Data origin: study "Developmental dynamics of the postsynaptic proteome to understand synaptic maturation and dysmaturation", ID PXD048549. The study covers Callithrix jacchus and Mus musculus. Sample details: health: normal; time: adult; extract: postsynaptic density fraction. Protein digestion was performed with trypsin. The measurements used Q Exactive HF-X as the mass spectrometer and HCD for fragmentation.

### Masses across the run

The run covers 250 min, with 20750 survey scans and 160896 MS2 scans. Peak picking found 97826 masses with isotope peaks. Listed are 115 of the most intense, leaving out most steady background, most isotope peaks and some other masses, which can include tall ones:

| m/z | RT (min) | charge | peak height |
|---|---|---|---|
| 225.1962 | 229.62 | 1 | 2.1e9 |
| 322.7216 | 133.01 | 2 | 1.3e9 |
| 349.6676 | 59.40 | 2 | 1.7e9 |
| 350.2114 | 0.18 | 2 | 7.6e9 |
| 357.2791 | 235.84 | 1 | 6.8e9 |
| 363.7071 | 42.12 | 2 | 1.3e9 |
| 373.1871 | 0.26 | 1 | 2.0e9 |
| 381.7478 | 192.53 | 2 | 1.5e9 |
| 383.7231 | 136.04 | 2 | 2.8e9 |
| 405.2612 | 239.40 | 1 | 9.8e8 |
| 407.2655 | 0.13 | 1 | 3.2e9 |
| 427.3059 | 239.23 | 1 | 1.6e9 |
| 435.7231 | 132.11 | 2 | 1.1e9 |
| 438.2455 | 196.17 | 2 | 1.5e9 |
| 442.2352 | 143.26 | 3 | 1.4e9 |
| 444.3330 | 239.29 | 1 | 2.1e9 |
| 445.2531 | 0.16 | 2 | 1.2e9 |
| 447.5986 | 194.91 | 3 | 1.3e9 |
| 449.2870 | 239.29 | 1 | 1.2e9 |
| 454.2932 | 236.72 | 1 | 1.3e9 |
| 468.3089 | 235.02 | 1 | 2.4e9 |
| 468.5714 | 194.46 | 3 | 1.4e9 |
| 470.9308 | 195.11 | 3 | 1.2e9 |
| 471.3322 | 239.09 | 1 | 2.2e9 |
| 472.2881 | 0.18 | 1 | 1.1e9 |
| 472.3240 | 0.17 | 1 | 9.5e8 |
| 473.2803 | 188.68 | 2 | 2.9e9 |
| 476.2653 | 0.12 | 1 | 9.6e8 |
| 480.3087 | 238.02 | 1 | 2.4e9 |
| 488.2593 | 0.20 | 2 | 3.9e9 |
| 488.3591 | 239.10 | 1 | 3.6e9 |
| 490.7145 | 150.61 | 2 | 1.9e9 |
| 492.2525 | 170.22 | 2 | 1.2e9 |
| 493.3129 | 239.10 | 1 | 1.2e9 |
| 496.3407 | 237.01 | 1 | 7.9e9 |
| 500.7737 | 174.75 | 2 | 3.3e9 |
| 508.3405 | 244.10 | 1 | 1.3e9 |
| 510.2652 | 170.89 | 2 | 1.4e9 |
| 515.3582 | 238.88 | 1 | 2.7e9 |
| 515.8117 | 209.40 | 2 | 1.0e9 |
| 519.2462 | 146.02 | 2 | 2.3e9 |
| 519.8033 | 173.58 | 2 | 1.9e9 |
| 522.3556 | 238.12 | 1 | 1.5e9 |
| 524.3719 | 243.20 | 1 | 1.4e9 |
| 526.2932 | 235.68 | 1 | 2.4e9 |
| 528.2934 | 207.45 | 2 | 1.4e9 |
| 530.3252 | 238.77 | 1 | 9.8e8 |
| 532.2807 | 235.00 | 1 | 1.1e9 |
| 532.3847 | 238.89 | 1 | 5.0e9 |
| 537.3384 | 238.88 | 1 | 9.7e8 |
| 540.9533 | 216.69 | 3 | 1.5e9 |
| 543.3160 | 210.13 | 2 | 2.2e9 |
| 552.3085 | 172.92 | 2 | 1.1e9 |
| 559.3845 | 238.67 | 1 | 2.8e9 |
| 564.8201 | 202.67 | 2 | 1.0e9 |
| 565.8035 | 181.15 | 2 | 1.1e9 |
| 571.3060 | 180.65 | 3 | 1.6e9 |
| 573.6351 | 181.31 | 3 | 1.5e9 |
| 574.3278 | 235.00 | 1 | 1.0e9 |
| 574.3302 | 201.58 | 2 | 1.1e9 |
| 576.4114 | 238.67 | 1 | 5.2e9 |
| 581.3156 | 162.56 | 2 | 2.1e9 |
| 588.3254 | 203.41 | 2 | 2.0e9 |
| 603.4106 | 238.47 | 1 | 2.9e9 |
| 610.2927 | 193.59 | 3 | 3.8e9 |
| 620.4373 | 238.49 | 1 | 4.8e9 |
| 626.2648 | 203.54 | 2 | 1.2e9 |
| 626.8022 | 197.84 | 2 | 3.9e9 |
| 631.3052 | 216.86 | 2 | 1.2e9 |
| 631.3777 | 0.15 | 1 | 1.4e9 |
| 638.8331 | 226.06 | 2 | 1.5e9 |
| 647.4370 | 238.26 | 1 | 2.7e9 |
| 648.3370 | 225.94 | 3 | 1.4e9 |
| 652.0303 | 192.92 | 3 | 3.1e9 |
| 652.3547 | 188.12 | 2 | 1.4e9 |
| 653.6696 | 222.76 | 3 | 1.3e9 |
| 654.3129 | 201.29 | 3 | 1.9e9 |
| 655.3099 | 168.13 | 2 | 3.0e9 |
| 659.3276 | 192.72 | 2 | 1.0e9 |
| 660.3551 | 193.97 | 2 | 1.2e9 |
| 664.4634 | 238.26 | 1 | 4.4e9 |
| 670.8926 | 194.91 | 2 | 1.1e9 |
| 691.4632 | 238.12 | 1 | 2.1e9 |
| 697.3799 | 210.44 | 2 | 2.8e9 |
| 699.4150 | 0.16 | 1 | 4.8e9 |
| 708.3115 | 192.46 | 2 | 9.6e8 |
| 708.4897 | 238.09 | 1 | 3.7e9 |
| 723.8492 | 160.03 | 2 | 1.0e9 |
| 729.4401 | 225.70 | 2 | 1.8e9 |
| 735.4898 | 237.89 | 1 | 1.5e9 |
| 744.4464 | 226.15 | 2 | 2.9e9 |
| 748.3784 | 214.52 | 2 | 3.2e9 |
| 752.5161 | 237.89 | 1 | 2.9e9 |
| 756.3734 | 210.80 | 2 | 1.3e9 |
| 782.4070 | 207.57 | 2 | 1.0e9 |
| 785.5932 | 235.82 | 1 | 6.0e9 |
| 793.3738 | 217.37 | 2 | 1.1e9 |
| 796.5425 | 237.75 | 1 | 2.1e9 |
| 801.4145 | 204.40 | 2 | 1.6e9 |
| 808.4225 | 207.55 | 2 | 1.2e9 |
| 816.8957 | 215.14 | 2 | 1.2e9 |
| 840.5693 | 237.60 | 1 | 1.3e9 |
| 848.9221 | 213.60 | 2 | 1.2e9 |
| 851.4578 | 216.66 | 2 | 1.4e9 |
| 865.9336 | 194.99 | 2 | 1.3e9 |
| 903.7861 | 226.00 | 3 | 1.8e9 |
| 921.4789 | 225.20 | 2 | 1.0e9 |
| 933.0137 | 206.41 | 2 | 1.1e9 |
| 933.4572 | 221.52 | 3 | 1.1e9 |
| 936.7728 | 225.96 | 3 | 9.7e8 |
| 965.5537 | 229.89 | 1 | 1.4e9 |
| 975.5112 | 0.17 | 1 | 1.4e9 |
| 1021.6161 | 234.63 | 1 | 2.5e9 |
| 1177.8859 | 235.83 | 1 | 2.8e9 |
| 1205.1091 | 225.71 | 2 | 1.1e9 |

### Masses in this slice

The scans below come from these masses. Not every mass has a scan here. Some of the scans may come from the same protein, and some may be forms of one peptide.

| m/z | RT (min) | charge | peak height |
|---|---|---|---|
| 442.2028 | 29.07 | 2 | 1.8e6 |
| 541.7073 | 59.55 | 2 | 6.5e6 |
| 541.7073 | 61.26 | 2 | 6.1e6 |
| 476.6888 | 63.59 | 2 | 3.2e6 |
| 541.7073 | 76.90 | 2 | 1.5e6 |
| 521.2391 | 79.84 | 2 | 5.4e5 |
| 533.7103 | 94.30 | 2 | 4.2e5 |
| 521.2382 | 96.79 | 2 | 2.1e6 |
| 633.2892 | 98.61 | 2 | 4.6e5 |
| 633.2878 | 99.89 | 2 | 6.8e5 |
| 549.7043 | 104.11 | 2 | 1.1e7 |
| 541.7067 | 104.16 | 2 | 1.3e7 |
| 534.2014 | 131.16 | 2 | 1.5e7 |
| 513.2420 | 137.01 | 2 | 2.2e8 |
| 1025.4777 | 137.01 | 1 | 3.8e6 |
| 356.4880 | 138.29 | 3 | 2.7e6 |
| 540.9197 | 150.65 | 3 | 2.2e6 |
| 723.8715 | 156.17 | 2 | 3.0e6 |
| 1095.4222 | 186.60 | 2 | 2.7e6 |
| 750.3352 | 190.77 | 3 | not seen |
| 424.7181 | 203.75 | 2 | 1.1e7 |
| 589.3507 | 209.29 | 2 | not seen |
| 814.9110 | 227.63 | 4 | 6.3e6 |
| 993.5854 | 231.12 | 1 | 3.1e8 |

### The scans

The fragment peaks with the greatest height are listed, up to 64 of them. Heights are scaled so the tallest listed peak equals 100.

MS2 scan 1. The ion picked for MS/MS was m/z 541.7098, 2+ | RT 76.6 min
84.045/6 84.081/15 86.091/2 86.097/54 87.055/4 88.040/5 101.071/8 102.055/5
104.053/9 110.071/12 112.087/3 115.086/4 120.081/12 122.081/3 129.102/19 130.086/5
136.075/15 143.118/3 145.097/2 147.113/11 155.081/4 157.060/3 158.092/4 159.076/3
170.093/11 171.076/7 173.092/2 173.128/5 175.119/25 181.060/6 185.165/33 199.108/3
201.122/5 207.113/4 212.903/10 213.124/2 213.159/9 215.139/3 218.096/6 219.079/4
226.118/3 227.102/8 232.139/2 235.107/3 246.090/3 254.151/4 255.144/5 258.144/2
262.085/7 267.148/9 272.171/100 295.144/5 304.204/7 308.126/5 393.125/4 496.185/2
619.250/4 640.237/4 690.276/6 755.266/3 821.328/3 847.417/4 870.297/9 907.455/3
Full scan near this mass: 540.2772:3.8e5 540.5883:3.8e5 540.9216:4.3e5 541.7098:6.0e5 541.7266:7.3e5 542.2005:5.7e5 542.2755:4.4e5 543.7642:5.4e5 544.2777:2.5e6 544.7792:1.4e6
Best hit: NM[Oxidation]MAAC[Carboxymethyl]DPR
Probability: 65%
Other contenders: NMM[Oxidation]AAC[Carboxymethyl]DPR, probability 25%
Assigned peaks (first sequence): {"87.055": "a1", "88.040": "imm(D)", "104.053": "imm(M)", "112.087": "imm(R-NH3)", "158.092": "y1-NH3", "175.119": "y1", "255.144": "y2-NH3", "262.085": "b2", "272.171": "y2", "393.125": "b3", "619.250": "y5", "821.328": "y7"}

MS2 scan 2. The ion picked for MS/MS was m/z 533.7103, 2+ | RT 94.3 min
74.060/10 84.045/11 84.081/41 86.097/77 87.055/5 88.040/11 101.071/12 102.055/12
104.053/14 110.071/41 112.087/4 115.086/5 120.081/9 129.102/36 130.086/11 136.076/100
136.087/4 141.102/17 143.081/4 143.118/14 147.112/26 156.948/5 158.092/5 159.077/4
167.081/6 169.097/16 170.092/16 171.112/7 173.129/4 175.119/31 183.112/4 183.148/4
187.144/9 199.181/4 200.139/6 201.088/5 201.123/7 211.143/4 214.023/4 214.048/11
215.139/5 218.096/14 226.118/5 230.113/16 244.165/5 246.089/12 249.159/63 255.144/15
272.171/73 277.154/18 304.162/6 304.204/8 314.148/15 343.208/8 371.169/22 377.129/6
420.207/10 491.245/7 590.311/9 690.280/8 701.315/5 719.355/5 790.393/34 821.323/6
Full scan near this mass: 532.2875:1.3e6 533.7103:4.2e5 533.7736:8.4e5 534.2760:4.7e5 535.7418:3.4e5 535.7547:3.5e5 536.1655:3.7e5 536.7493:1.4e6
Best hit: NMMAAC[Carboxymethyl]DPR
Probability: 98%
Assigned peaks: {"87.055": "a1", "88.040": "imm(D)", "104.053": "imm(M)", "112.087": "imm(R-NH3)", "158.092": "y1-NH3", "175.119": "y1", "218.096": "a2", "246.089": "b2", "255.144": "y2-NH3", "272.171": "y2", "377.129": "b3", "690.280": "y6", "821.323": "y7"}
Likely also present: YLAEVASGEK, charge 2, m/z 533.77; its peaks: y1 147.112, b2 277.154, y4 420.207, y5 491.245, y6 590.311, y7 719.355, y8 790.393

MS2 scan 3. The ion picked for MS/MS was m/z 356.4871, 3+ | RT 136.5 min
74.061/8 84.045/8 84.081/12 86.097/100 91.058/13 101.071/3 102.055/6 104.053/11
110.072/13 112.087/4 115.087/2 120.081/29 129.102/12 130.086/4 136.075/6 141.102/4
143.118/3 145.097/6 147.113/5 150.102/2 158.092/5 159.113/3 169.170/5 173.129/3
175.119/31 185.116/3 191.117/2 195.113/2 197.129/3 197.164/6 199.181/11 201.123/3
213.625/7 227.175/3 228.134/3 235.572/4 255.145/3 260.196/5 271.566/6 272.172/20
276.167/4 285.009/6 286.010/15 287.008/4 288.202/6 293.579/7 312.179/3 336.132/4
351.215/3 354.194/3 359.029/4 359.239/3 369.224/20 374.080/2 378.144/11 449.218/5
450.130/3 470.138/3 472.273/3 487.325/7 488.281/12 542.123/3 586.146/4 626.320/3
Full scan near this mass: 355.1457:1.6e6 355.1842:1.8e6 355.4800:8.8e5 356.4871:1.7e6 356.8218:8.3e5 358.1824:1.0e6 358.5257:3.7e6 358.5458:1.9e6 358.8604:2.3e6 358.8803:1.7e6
Best hit: TAVC[Carboxymethyl]DIPPR with a calcium ion in place of two protons (+37.947 Da) (unlocalised)
Probability: 90%
Assigned peaks: {"74.061": "a1", "86.097": "imm(L/I)", "112.087": "imm(R-NH3)", "145.097": "a2", "158.092": "y1-NH3", "175.119": "y1", "185.116": "y3++", "255.145": "y2-NH3", "272.172": "y2", "351.215": "y3-H2O", "369.224": "y3", "586.146": "b5"}

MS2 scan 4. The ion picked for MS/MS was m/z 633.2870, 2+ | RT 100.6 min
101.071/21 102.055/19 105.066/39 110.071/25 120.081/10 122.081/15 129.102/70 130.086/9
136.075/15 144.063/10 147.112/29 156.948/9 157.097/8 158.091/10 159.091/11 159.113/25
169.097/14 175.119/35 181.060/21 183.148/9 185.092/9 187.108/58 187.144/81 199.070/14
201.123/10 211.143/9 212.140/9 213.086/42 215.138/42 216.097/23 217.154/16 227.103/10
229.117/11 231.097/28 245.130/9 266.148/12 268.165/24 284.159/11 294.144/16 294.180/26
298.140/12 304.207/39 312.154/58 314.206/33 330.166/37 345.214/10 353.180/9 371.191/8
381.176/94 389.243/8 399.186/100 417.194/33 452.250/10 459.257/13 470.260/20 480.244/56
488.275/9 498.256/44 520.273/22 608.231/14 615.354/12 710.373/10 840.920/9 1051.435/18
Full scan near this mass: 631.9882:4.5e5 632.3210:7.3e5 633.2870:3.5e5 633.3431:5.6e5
Best hit: TLDSLQGC[Carboxymethyl]NEK
Probability: 99%
Assigned peaks: {"101.071": "imm(Q)", "102.055": "imm(E)", "129.102": "y1-H2O", "130.086": "y1-NH3", "147.112": "y1", "187.144": "a2", "215.138": "b2", "312.154": "b3-H2O", "330.166": "b3", "399.186": "b4-H2O", "417.194": "b4", "608.231": "y5", "1051.435": "y9"}

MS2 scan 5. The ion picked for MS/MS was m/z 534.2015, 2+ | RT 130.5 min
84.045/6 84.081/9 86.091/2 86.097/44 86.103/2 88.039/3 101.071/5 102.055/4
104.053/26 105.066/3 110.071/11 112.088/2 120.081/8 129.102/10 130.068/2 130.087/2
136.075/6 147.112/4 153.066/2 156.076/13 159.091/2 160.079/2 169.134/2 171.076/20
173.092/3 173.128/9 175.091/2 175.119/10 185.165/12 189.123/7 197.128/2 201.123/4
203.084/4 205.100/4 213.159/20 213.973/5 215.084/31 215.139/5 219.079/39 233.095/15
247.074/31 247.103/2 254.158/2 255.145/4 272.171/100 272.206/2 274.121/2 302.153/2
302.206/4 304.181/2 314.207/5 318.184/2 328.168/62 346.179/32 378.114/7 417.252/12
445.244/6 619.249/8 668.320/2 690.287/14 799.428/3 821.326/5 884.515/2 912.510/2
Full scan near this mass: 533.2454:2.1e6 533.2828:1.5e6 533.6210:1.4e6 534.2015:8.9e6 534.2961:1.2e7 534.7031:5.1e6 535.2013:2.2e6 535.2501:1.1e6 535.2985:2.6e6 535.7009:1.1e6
Against scan 2, the neutral mass is about 0.98 Da heavier. Recurring here: that scan's y1, y2, y6 and y7. Shifted by that mass: scan 2's b2 to 247.074, b3 to 378.114.
Best hit: N[Deamidated]MMAAC[Carboxymethyl]DPR
Probability: 99%
Assigned peaks: {"88.039": "a1", "104.053": "imm(M)", "112.088": "imm(R-NH3)", "175.119": "y1", "219.079": "a2", "247.074": "b2", "255.145": "y2-NH3", "272.171": "y2", "274.121": "int MAA", "378.114": "b3", "619.249": "y5", "690.287": "y6", "821.326": "y7"}

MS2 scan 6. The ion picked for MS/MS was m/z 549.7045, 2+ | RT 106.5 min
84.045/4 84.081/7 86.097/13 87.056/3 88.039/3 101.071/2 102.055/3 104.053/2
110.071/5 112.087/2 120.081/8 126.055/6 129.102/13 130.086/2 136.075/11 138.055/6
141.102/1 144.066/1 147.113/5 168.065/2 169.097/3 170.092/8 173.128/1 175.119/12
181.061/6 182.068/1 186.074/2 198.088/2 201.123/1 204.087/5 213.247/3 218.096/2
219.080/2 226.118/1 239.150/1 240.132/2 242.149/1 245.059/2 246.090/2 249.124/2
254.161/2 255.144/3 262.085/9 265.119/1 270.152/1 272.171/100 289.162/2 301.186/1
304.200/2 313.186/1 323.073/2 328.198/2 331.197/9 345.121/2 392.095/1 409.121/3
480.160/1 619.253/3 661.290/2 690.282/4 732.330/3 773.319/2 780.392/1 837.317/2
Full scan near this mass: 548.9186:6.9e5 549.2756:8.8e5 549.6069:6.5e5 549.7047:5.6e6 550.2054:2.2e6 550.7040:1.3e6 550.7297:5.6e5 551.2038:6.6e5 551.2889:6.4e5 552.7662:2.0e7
Against scan 2, the neutral mass is about 31.99 Da heavier. The peaks in common include that scan's y1, y2 and y6. Shifted by that mass: scan 2's b3 to 409.121.
Best hit: NM[Oxidation]M[Oxidation]AAC[Carboxymethyl]DPR
Probability: 99%
Assigned peaks: {"87.056": "a1", "88.039": "imm(D)", "104.053": "imm(M)", "112.087": "imm(R-NH3)", "175.119": "y1", "198.088": "b2-CH4SO", "219.080": "int M[Oxidation]A", "245.059": "b2-NH3", "254.161": "y2-H2O", "255.144": "y2-NH3", "262.085": "b2", "272.171": "y2", "345.121": "b3-CH4SO", "392.095": "b3-NH3", "409.121": "b3", "480.160": "b4", "619.253": "y5", "690.282": "y6", "773.319": "y7-CH4SO", "837.317": "y7"}

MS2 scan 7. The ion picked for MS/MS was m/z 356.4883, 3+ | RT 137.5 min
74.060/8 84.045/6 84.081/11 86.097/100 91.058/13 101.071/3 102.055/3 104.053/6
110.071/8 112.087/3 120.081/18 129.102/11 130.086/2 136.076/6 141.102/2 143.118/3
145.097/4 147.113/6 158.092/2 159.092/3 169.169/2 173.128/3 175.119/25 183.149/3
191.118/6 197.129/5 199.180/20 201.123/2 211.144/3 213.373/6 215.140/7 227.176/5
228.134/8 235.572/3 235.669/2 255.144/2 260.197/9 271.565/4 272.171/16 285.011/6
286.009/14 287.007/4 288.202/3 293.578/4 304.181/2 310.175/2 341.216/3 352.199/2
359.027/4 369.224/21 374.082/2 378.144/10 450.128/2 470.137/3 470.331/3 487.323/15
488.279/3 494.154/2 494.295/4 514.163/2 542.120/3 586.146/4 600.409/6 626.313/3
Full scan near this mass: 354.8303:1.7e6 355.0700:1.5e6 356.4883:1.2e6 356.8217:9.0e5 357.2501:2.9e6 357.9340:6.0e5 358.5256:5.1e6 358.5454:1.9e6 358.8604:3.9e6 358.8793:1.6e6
Same precursor as scan 3. The peaks in common include scan 3's b5, y1, y2 and y3.
Best hit: TAVC[Carboxymethyl]DIPPR with a calcium ion in place of two protons (+37.947 Da) (unlocalised)
Probability: 90%
Assigned peaks: {"74.060": "a1", "86.097": "imm(L/I)", "112.087": "imm(R-NH3)", "145.097": "a2", "158.092": "y1-NH3", "175.119": "y1", "255.144": "y2-NH3", "272.171": "y2", "352.199": "y3-NH3", "369.224": "y3", "586.146": "b5"}

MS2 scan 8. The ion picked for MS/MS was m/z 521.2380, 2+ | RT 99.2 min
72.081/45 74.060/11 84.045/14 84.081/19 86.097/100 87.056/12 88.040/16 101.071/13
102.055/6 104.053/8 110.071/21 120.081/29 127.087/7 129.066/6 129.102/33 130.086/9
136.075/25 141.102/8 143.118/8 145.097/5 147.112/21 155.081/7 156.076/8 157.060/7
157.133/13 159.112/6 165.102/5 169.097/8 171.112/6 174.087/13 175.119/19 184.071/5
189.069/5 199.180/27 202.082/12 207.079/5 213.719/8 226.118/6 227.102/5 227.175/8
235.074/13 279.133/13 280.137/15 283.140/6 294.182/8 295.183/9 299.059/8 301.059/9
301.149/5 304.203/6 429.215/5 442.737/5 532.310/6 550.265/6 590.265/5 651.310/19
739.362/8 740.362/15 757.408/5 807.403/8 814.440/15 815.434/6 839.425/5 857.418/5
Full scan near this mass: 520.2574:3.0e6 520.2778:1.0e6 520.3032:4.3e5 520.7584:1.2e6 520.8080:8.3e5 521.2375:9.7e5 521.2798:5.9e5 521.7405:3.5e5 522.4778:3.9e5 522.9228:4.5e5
Best hit: M[Oxidation]SGVTTC[Carboxymethyl]LR
Probability: 55%
Assigned peaks: {"72.081": "imm(V)", "74.060": "imm(T)", "86.097": "imm(L/I)", "104.053": "imm(M)", "175.119": "y1", "207.079": "a2", "235.074": "b2", "550.265": "y4", "651.310": "y5", "807.403": "y7"}

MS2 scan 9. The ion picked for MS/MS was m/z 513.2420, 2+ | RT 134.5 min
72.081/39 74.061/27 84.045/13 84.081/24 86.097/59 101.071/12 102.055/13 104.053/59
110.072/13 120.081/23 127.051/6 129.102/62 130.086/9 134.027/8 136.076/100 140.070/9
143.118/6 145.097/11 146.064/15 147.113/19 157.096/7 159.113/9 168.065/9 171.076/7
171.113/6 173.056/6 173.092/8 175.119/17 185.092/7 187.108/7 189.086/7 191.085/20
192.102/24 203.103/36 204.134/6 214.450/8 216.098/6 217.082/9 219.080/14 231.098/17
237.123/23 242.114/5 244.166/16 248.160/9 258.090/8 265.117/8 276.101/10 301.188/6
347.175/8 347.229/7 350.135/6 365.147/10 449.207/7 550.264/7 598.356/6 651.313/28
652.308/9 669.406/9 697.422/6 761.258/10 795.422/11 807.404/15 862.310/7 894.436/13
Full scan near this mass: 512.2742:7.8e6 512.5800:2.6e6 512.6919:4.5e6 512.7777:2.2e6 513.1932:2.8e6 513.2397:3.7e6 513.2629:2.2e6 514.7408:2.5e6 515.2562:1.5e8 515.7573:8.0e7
Best hit: MSGVTTC[Carboxymethyl]LR
Probability: 90%
Assigned peaks: {"72.081": "imm(V)", "74.061": "imm(T)", "86.097": "imm(L/I)", "104.053": "imm(M)", "175.119": "y1", "191.085": "a2", "219.080": "b2", "258.090": "b3-H2O", "276.101": "b3", "550.264": "y4", "651.313": "y5", "807.404": "y7", "894.436": "y8"}

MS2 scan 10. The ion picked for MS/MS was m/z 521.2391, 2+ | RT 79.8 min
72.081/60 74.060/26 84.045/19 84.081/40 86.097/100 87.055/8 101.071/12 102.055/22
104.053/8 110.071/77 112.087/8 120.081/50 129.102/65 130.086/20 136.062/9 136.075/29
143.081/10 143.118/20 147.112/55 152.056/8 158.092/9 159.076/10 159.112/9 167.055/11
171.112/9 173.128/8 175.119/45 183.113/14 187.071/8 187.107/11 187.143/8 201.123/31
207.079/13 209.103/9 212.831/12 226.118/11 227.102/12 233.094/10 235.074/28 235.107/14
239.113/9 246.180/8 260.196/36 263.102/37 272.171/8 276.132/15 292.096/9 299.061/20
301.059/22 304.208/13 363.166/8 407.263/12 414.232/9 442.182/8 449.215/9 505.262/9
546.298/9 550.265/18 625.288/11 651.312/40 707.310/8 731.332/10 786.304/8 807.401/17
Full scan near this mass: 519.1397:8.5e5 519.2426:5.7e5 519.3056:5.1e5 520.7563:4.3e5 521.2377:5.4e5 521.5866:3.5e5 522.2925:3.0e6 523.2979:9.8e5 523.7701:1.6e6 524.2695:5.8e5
Against scan 9, the neutral mass is about 15.99 Da heavier. The peaks in common include that scan's y1, y4, y5 and y7. Shifted by that mass: that scan's b2 to 235.074, b3 to 292.096.
Best hit: M[Oxidation]SGVTTC[Carboxymethyl]LR
Probability: 99%
Assigned peaks: {"72.081": "imm(V)", "74.060": "imm(T)", "86.097": "imm(L/I)", "104.053": "imm(M)", "112.087": "imm(R-NH3)", "158.092": "y1-NH3", "175.119": "y1", "207.079": "a2", "235.074": "b2", "292.096": "b3", "449.215": "y3", "550.265": "y4", "651.312": "y5", "807.401": "y7"}

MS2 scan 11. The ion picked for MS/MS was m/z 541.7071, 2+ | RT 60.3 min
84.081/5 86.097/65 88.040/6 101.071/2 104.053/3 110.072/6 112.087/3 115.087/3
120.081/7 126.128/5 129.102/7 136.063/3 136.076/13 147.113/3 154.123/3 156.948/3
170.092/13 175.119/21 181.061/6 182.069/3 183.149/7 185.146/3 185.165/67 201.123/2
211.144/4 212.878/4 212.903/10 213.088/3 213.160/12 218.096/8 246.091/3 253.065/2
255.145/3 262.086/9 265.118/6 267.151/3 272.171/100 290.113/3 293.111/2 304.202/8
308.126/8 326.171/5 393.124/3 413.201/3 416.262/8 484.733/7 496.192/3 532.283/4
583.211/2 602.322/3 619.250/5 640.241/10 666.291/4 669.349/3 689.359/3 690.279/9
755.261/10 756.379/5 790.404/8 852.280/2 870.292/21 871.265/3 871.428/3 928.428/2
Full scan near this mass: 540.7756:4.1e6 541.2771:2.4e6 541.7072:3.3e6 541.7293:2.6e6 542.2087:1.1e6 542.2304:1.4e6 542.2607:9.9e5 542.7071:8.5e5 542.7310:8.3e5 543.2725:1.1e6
Relative to scan 6, this peptide measures about 15.99 Da lighter. Shared peaks include that scan's y1, y2, y5 and y6. Moved by the same mass: that scan's b2 to 246.091, b3 to 393.124.
Best hit: NMM[Oxidation]AAC[Carboxymethyl]DPR
Probability: 80%
Other contenders: NM[Oxidation]MAAC[Carboxymethyl]DPR, probability 15%
Assigned peaks (first sequence): {"88.040": "imm(D)", "104.053": "imm(M)", "112.087": "imm(R-NH3)", "175.119": "y1", "218.096": "a2", "246.091": "b2", "255.145": "y2-NH3", "272.171": "y2", "393.124": "b3", "619.250": "y5", "690.279": "y6"}

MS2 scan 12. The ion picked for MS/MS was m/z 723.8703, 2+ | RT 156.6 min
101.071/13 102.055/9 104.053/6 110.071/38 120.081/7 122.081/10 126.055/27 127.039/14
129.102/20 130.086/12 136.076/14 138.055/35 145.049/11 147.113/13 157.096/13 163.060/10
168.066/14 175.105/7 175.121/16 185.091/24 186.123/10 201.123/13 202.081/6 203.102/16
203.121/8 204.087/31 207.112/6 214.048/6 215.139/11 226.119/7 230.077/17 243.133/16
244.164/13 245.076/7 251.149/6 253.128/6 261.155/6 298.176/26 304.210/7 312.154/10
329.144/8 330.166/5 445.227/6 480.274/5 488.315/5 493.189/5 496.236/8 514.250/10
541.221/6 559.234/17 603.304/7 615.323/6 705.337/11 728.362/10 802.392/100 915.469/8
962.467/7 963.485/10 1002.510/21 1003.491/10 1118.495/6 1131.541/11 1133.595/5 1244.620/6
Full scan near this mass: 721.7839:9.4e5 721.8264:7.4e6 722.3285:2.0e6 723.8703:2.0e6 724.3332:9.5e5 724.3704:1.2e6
Best hit: TTGQM[Oxidation]VAPSLSPNK
Probability: 30%
Assigned peaks: {"101.071": "imm(Q)", "104.053": "imm(M)", "129.102": "y1-H2O", "130.086": "y1-NH3", "147.113": "y1", "175.105": "a2", "185.091": "b2-H2O", "203.102": "b2", "261.155": "y2", "298.176": "int PSL", "705.337": "b7", "802.392": "b8", "1002.510": "b10", "1244.620": "y12"}

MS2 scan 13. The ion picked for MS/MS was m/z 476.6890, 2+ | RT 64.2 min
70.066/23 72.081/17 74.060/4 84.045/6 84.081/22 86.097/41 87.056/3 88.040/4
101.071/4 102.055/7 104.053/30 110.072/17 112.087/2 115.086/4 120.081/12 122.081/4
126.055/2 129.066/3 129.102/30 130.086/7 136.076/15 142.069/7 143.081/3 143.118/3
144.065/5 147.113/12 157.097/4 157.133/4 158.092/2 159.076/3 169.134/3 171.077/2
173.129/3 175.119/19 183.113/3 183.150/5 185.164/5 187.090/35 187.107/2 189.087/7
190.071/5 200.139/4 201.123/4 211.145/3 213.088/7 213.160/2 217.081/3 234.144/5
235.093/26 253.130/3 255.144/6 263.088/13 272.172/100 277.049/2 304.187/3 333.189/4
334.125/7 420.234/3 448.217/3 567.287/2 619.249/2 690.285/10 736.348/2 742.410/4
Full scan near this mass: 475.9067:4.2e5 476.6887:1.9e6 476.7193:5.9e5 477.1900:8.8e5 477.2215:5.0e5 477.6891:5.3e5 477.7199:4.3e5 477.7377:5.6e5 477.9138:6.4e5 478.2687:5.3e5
Compared with scan 2, this peptide measures about 114.04 Da lighter. The peaks in common include scan 2's y1, y2 and y6. Moved by the same mass: that scan's b3 to 263.088 (b2 here).
Best hit: MMAAC[Carboxymethyl]DPR
Probability: 90%
Assigned peaks: {"70.066": "imm(P)", "88.040": "imm(D)", "104.053": "imm(M)", "112.087": "imm(R-NH3)", "158.092": "y1-NH3", "175.119": "y1", "235.093": "a2", "255.144": "y2-NH3", "263.088": "b2", "272.172": "y2", "334.125": "b3", "619.249": "y5", "690.285": "y6"}

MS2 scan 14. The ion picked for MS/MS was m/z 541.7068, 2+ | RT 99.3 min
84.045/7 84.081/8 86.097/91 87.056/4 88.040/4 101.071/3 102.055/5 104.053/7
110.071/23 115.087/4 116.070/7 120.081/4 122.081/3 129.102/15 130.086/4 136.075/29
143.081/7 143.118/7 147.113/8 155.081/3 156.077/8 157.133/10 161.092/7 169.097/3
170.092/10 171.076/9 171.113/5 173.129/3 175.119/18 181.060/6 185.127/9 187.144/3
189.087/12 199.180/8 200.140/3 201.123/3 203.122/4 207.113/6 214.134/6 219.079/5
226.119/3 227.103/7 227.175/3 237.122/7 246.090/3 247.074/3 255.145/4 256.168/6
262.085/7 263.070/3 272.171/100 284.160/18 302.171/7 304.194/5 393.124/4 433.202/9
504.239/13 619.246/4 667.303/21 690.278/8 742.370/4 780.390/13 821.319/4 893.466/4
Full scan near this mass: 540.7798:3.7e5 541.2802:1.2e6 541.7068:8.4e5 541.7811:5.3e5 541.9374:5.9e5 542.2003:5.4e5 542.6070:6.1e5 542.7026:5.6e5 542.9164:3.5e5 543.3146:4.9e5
Relative to scan 6, this peptide measures about 16.00 Da lighter. Recurring here: scan 6's b2, y1, y2, y5 and y6. Shifted by that mass: scan 6's b3 to 393.124, y7 to 821.319.
Best hit: NM[Oxidation]MAAC[Carboxymethyl]DPR
Probability: 60%
Other contenders: NMM[Oxidation]AAC[Carboxymethyl]DPR, probability 40%
Assigned peaks (first sequence): {"87.056": "a1", "88.040": "imm(D)", "104.053": "imm(M)", "175.119": "y1", "255.145": "y2-NH3", "262.085": "b2", "272.171": "y2", "393.124": "b3", "619.246": "y5", "690.278": "y6", "821.319": "y7"}
Likely also present: STILYAGNDK, charge 2, m/z 541.28; its peaks: y1 147.113, b2 189.087, b3 302.171, y4 433.202, y5 504.239, y6 667.303, y7 780.390, y8 893.466

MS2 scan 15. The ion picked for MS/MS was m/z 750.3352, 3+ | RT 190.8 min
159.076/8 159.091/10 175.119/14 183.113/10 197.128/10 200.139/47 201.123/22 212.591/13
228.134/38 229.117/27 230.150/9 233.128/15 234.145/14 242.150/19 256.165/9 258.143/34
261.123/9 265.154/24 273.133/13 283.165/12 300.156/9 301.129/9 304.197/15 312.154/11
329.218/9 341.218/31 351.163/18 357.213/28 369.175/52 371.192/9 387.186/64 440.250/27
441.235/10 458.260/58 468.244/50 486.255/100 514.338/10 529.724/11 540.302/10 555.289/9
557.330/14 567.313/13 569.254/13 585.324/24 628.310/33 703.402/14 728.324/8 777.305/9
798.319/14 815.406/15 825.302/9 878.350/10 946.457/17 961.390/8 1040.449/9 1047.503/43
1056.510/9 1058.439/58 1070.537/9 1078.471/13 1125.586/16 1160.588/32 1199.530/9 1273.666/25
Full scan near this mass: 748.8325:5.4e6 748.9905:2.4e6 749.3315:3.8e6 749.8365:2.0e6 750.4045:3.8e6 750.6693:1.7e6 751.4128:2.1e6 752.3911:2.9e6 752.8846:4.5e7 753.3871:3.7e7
Best hit: KTC[Carboxymethyl]EEQTLSIPYNDYGDSK
Probability: 90%
Assigned peaks: {"230.150": "b2", "234.145": "y2", "529.724": "y9++", "569.254": "y5", "728.324": "y13-NH3++", "777.305": "b6", "798.319": "y7", "878.350": "b7", "961.390": "y8", "1058.439": "y9", "1078.471": "b9"}

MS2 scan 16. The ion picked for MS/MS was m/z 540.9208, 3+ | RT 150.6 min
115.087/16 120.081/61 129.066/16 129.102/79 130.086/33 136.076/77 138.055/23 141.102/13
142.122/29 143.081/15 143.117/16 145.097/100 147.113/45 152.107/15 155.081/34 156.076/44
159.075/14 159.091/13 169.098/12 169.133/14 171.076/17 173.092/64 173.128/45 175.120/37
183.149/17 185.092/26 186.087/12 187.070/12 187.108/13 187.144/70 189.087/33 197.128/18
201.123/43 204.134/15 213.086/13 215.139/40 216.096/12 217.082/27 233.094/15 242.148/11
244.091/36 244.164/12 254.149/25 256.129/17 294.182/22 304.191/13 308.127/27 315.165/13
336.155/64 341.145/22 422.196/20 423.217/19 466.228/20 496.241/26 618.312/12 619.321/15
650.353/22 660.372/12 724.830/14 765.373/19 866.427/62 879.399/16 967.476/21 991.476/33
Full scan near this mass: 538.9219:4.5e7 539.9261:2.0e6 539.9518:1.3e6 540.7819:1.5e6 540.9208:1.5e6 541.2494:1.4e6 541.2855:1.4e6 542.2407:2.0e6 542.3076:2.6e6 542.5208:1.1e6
Best hit: TAAGDVDPSKELEC[Carboxymethyl]K
Probability: 75%
Assigned peaks: {"129.102": "y1-H2O", "130.086": "y1-NH3", "145.097": "a2", "147.113": "y1", "155.081": "b2-H2O", "173.092": "b2", "244.091": "int AGD", "308.127": "y2", "496.241": "y8++", "724.830": "y13++", "991.476": "y8"}

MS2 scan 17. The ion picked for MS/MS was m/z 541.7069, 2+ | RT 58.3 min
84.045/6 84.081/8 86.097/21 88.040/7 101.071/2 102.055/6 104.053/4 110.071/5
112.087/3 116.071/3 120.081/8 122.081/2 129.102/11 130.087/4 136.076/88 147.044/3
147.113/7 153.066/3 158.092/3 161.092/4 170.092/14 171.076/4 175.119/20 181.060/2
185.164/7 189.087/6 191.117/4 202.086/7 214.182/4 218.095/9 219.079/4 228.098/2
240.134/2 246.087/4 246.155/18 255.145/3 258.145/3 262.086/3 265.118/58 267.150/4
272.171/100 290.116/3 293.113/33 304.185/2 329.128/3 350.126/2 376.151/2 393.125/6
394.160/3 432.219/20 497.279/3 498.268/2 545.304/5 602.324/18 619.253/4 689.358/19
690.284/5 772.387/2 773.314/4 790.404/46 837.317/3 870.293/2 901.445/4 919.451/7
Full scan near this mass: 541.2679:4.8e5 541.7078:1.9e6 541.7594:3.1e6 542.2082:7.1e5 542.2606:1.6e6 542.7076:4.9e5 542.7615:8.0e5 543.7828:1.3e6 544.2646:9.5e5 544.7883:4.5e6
Relative to scan 6, this peptide measures about 16.00 Da lighter. Recurring here: scan 6's y1, y2, y5, y6 and y7. Moved by the same mass: scan 6's b2 to 246.087, b3 to 393.125.
Best hit: NMM[Oxidation]AAC[Carboxymethyl]DPR
Probability: 99%
Assigned peaks: {"88.040": "imm(D)", "104.053": "imm(M)", "112.087": "imm(R-NH3)", "158.092": "y1-NH3", "175.119": "y1", "218.095": "a2", "246.087": "b2", "255.145": "y2-NH3", "272.171": "y2", "290.116": "int M[Oxidation]AA", "329.128": "b3-CH4SO", "393.125": "b3", "619.253": "y5", "690.284": "y6", "837.317": "y7"}
Likely also present: YETSGIGEAR, charge 2, m/z 541.76; its peaks: y2 246.155, b2 293.113, b3 394.160, y4 432.219, y5 545.304, y6 602.324, y7 689.358, y8 790.404

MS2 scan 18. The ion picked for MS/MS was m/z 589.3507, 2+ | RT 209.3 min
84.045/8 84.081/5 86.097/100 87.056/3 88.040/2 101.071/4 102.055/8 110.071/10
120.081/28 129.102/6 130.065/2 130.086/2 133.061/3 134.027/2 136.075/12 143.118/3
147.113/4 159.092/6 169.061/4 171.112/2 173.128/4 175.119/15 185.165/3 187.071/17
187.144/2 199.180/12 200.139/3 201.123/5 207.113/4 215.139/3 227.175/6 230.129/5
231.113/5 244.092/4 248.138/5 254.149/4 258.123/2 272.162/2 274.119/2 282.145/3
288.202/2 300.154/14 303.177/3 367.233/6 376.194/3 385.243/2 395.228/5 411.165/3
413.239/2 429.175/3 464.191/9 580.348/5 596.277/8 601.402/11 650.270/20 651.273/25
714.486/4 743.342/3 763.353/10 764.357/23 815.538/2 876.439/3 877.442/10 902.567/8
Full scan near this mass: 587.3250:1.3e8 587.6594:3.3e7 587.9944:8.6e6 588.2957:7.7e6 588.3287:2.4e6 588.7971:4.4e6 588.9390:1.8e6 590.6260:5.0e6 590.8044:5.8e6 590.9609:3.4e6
Best hit: QFSTISLIIR
Probability: 99%
Assigned peaks: {"84.045": "imm(Q-NH3)", "86.097": "imm(L/I)", "101.071": "a1", "120.081": "imm(F)", "175.119": "y1", "248.138": "a2", "258.123": "b2-H2O", "288.202": "y2", "580.348": "prec-H2O++", "601.402": "y5", "714.486": "y6", "815.538": "y7", "902.567": "y8"}

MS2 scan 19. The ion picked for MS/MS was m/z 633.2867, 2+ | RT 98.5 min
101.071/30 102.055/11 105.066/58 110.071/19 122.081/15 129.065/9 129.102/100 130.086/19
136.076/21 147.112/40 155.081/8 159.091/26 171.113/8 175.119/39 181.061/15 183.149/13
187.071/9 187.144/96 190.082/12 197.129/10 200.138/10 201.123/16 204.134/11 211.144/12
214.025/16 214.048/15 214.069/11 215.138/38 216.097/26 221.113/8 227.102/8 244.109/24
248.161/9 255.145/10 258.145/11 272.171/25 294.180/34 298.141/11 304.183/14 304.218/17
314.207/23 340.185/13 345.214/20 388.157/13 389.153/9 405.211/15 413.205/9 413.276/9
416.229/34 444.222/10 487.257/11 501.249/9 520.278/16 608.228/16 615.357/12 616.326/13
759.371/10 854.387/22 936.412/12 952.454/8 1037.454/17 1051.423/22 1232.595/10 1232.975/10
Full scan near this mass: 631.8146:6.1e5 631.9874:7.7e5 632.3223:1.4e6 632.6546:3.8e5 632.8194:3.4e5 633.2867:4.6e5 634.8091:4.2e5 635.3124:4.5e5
The same precursor as scan 4, but 2 min earlier. Recurring here: that scan's b2, y1, y5 and y9.
Best hit: TLDSLQGC[Carboxymethyl]NEK
Probability: 90%
Assigned peaks: {"101.071": "imm(Q)", "102.055": "imm(E)", "129.102": "y1-H2O", "130.086": "y1-NH3", "147.112": "y1", "187.144": "a2", "197.129": "b2-H2O", "215.138": "b2", "258.145": "y2-H2O", "608.228": "y5", "936.412": "y8", "1051.423": "y9"}

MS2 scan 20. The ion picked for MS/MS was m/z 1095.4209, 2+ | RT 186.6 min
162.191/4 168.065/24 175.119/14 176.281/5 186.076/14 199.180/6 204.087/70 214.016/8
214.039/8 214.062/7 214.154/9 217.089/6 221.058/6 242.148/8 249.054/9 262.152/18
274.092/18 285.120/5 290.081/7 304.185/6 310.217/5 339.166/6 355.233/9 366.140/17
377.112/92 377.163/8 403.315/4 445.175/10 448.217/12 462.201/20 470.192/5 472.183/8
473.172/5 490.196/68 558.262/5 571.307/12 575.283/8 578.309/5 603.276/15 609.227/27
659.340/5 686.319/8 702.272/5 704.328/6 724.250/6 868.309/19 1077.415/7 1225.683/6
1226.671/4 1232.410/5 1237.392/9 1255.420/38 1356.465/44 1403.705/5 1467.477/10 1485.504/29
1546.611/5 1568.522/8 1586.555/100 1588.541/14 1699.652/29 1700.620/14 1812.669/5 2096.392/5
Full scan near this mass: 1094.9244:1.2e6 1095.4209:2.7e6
Best hit: SC[Carboxymethyl]QLITETC[Carboxymethyl]PEGSDC[Carboxymethyl]GESR at M+1
Probability: 99%
Assigned peaks: {"175.119": "y1", "214.154": "int QL-CO", "221.058": "a2", "242.148": "int QL", "249.054": "b2", "262.152": "y2", "290.081": "int C[Carboxymethyl]Q", "355.233": "int QLI", "377.112": "b3", "448.217": "y4", "462.201": "a4", "472.183": "b4-H2O", "473.172": "b4-NH3", "490.196": "b4", "575.283": "a5", "603.276": "b5", "609.227": "y5", "686.319": "b6-H2O", "704.328": "b6", "724.250": "y6", "868.309": "y8", "1077.415": "b9-H2O", "1255.420": "y11", "1356.465": "y12", "1485.504": "y13", "1586.555": "y14", "1699.652": "y15"}

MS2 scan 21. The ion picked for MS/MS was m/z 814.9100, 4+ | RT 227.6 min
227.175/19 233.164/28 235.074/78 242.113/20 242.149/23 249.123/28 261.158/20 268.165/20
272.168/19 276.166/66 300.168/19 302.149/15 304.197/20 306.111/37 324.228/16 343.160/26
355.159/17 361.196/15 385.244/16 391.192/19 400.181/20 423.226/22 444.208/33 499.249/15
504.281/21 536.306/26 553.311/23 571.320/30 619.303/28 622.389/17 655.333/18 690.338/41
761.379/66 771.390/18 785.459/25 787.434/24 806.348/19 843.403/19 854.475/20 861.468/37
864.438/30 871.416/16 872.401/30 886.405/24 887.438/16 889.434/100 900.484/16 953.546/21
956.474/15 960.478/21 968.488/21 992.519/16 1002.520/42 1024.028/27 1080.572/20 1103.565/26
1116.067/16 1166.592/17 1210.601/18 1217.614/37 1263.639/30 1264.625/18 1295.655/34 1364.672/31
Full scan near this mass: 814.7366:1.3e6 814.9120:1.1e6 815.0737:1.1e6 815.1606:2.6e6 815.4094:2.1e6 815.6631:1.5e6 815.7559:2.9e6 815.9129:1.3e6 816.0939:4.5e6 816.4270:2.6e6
Best hit: M[Oxidation]SATFIGNSTAIQELFKRISEQFTAM[Oxidation]FR
Probability: 55%
Other contenders: MSSTFIGNSTAIQELFKRISEQFTAM[Oxidation]FR, probability 35%
Assigned peaks (first sequence): {"235.074": "b2", "242.113": "b3-CH4SO", "306.111": "b3", "343.160": "b4-CH4SO", "1024.028": "y16++", "1080.572": "y17++", "1116.067": "y18++", "1166.592": "y19++", "1210.601": "b12", "1295.655": "y22++"}

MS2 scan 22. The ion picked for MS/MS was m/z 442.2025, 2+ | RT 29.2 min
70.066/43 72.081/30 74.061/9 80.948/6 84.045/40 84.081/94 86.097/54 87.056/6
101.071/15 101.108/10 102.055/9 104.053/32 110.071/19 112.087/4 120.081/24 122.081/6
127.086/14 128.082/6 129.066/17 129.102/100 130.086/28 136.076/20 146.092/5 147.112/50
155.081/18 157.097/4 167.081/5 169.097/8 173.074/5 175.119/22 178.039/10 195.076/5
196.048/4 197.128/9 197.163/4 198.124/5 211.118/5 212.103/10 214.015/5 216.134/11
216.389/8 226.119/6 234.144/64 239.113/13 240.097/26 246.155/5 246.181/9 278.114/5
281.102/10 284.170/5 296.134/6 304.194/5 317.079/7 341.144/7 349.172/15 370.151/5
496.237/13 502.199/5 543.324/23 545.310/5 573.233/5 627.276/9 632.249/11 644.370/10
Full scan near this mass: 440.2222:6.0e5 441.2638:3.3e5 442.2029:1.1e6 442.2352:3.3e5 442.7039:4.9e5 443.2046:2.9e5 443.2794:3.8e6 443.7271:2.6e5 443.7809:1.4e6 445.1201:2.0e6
Best hit: QQMFDSK
Probability: 99%
Assigned peaks: {"84.045": "imm(Q-NH3)", "84.081": "imm(K-NH3)", "101.071": "a1", "101.108": "imm(K)", "104.053": "imm(M)", "120.081": "imm(F)", "129.102": "y1-H2O", "130.086": "y1-NH3", "147.112": "y1", "216.134": "y2-H2O", "234.144": "y2", "239.113": "b2-H2O", "240.097": "b2-NH3", "349.172": "y3", "370.151": "b3-H2O", "496.237": "y4", "627.276": "y5", "632.249": "b5-H2O"}

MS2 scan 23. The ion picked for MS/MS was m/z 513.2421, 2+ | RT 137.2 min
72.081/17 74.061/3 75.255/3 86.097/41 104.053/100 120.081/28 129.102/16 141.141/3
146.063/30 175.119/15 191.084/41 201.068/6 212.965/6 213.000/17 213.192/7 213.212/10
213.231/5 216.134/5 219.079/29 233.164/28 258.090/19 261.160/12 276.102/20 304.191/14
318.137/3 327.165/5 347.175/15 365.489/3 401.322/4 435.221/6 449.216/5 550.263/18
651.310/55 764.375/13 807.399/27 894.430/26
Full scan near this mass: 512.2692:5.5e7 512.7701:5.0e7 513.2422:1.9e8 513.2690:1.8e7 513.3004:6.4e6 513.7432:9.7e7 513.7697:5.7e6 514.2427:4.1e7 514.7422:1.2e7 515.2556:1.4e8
Same precursor as scan 9, but 3 min later. The peaks in common include scan 9's b2, b3, y1, y4, y5, y7 and y8.
Best hit: MSGVTTC[Carboxymethyl]LR
Probability: 99%
Assigned peaks: {"72.081": "imm(V)", "74.061": "imm(T)", "86.097": "imm(L/I)", "104.053": "imm(M)", "175.119": "y1", "191.084": "a2", "201.068": "b2-H2O", "219.079": "b2", "258.090": "b3-H2O", "276.102": "b3", "449.216": "y3", "550.263": "y4", "651.310": "y5", "807.399": "y7", "894.430": "y8"}

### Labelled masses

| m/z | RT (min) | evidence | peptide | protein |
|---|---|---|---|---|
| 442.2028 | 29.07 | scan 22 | QQMFDSK | TUBB2B (or a close relative) |
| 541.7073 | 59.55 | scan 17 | NMM[Oxidation]AAC[Carboxymethyl]DPR | TUBB2B (or a close relative) |
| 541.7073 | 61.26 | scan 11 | NMM[Oxidation]AAC[Carboxymethyl]DPR (site uncertain) | TUBB2B (or a close relative) |
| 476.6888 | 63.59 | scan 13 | MMAAC[Carboxymethyl]DPR | TUBB2B (or a close relative) |
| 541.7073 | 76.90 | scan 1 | NM[Oxidation]MAAC[Carboxymethyl]DPR (site uncertain) | TUBB2B (or a close relative) |
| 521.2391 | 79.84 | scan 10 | M[Oxidation]SGVTTC[Carboxymethyl]LR | TUBB2B (or a close relative) |
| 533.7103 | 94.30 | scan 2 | NMMAAC[Carboxymethyl]DPR | TUBB2B (or a close relative) |
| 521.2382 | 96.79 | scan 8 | M[Oxidation]SGVTTC[Carboxymethyl]LR (uncertain) | TUBB2B (or a close relative), if the peptide is right |
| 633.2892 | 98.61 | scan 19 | TLDSLQGC[Carboxymethyl]NEK | ASTN1 |
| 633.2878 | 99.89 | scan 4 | TLDSLQGC[Carboxymethyl]NEK | ASTN1 |
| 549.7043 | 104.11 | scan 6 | NM[Oxidation]M[Oxidation]AAC[Carboxymethyl]DPR | TUBB2B (or a close relative) |
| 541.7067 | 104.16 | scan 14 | NM[Oxidation]MAAC[Carboxymethyl]DPR (site uncertain) | TUBB2B (or a close relative) |
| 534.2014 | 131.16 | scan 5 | N[Deamidated]MMAAC[Carboxymethyl]DPR | TUBB2B (or a close relative) |
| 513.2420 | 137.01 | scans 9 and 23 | MSGVTTC[Carboxymethyl]LR | TUBB2B (or a close relative) |
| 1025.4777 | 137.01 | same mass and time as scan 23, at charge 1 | MSGVTTC[Carboxymethyl]LR | TUBB2B (or a close relative) |
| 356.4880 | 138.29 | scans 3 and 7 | TAVC[Carboxymethyl]DIPPR, carrying a calcium ion in place of two protons (+37.947 Da) at an undetermined site | TUBB2B (or a close relative) |
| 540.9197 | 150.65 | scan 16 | TAAGDVDPSKELEC[Carboxymethyl]K (uncertain) | ASTN1, if the peptide is right |
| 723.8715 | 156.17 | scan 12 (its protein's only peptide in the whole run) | TTGQM[Oxidation]VAPSLSPNK (only a guess) | Hps1, if the peptide is right (rests on one peptide) |
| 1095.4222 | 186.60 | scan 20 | SC[Carboxymethyl]QLITETC[Carboxymethyl]PEGSDC[Carboxymethyl]GESR at M+1 | ASTN1 |
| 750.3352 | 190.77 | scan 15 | KTC[Carboxymethyl]EEQTLSIPYNDYGDSK | ASTN1 |
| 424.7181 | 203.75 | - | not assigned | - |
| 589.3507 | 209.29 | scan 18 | QFSTISLIIR | ASTN1 |
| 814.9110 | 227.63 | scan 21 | M[Oxidation]SATFIGNSTAIQELFKRISEQFTAM[Oxidation]FR (uncertain) | TUBB2B (or a close relative), if the peptide is right |
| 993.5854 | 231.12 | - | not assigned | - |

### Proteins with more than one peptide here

- Scans 1, 2, 3, 5, 6, 7, 9, 10, 11, 13, 14, 17, 22 and 23: 5 peptides of Tubulin beta chain (TUBB2B, A0A8I3WLG8). These scans cover residues 287-295, 345-360 and 405-413 of its 499 residues. Each could also come from a close relative. Scans 8 and 21 may belong here too.
- Scans 4, 15, 18, 19 and 20: 4 peptides of Astrotactin 1 (ASTN1, U3DSW8). These scans cover residues 271-281, 698-716, 1103-1112 and 1274-1292 of its 1294 residues. Scan 16 may belong here too.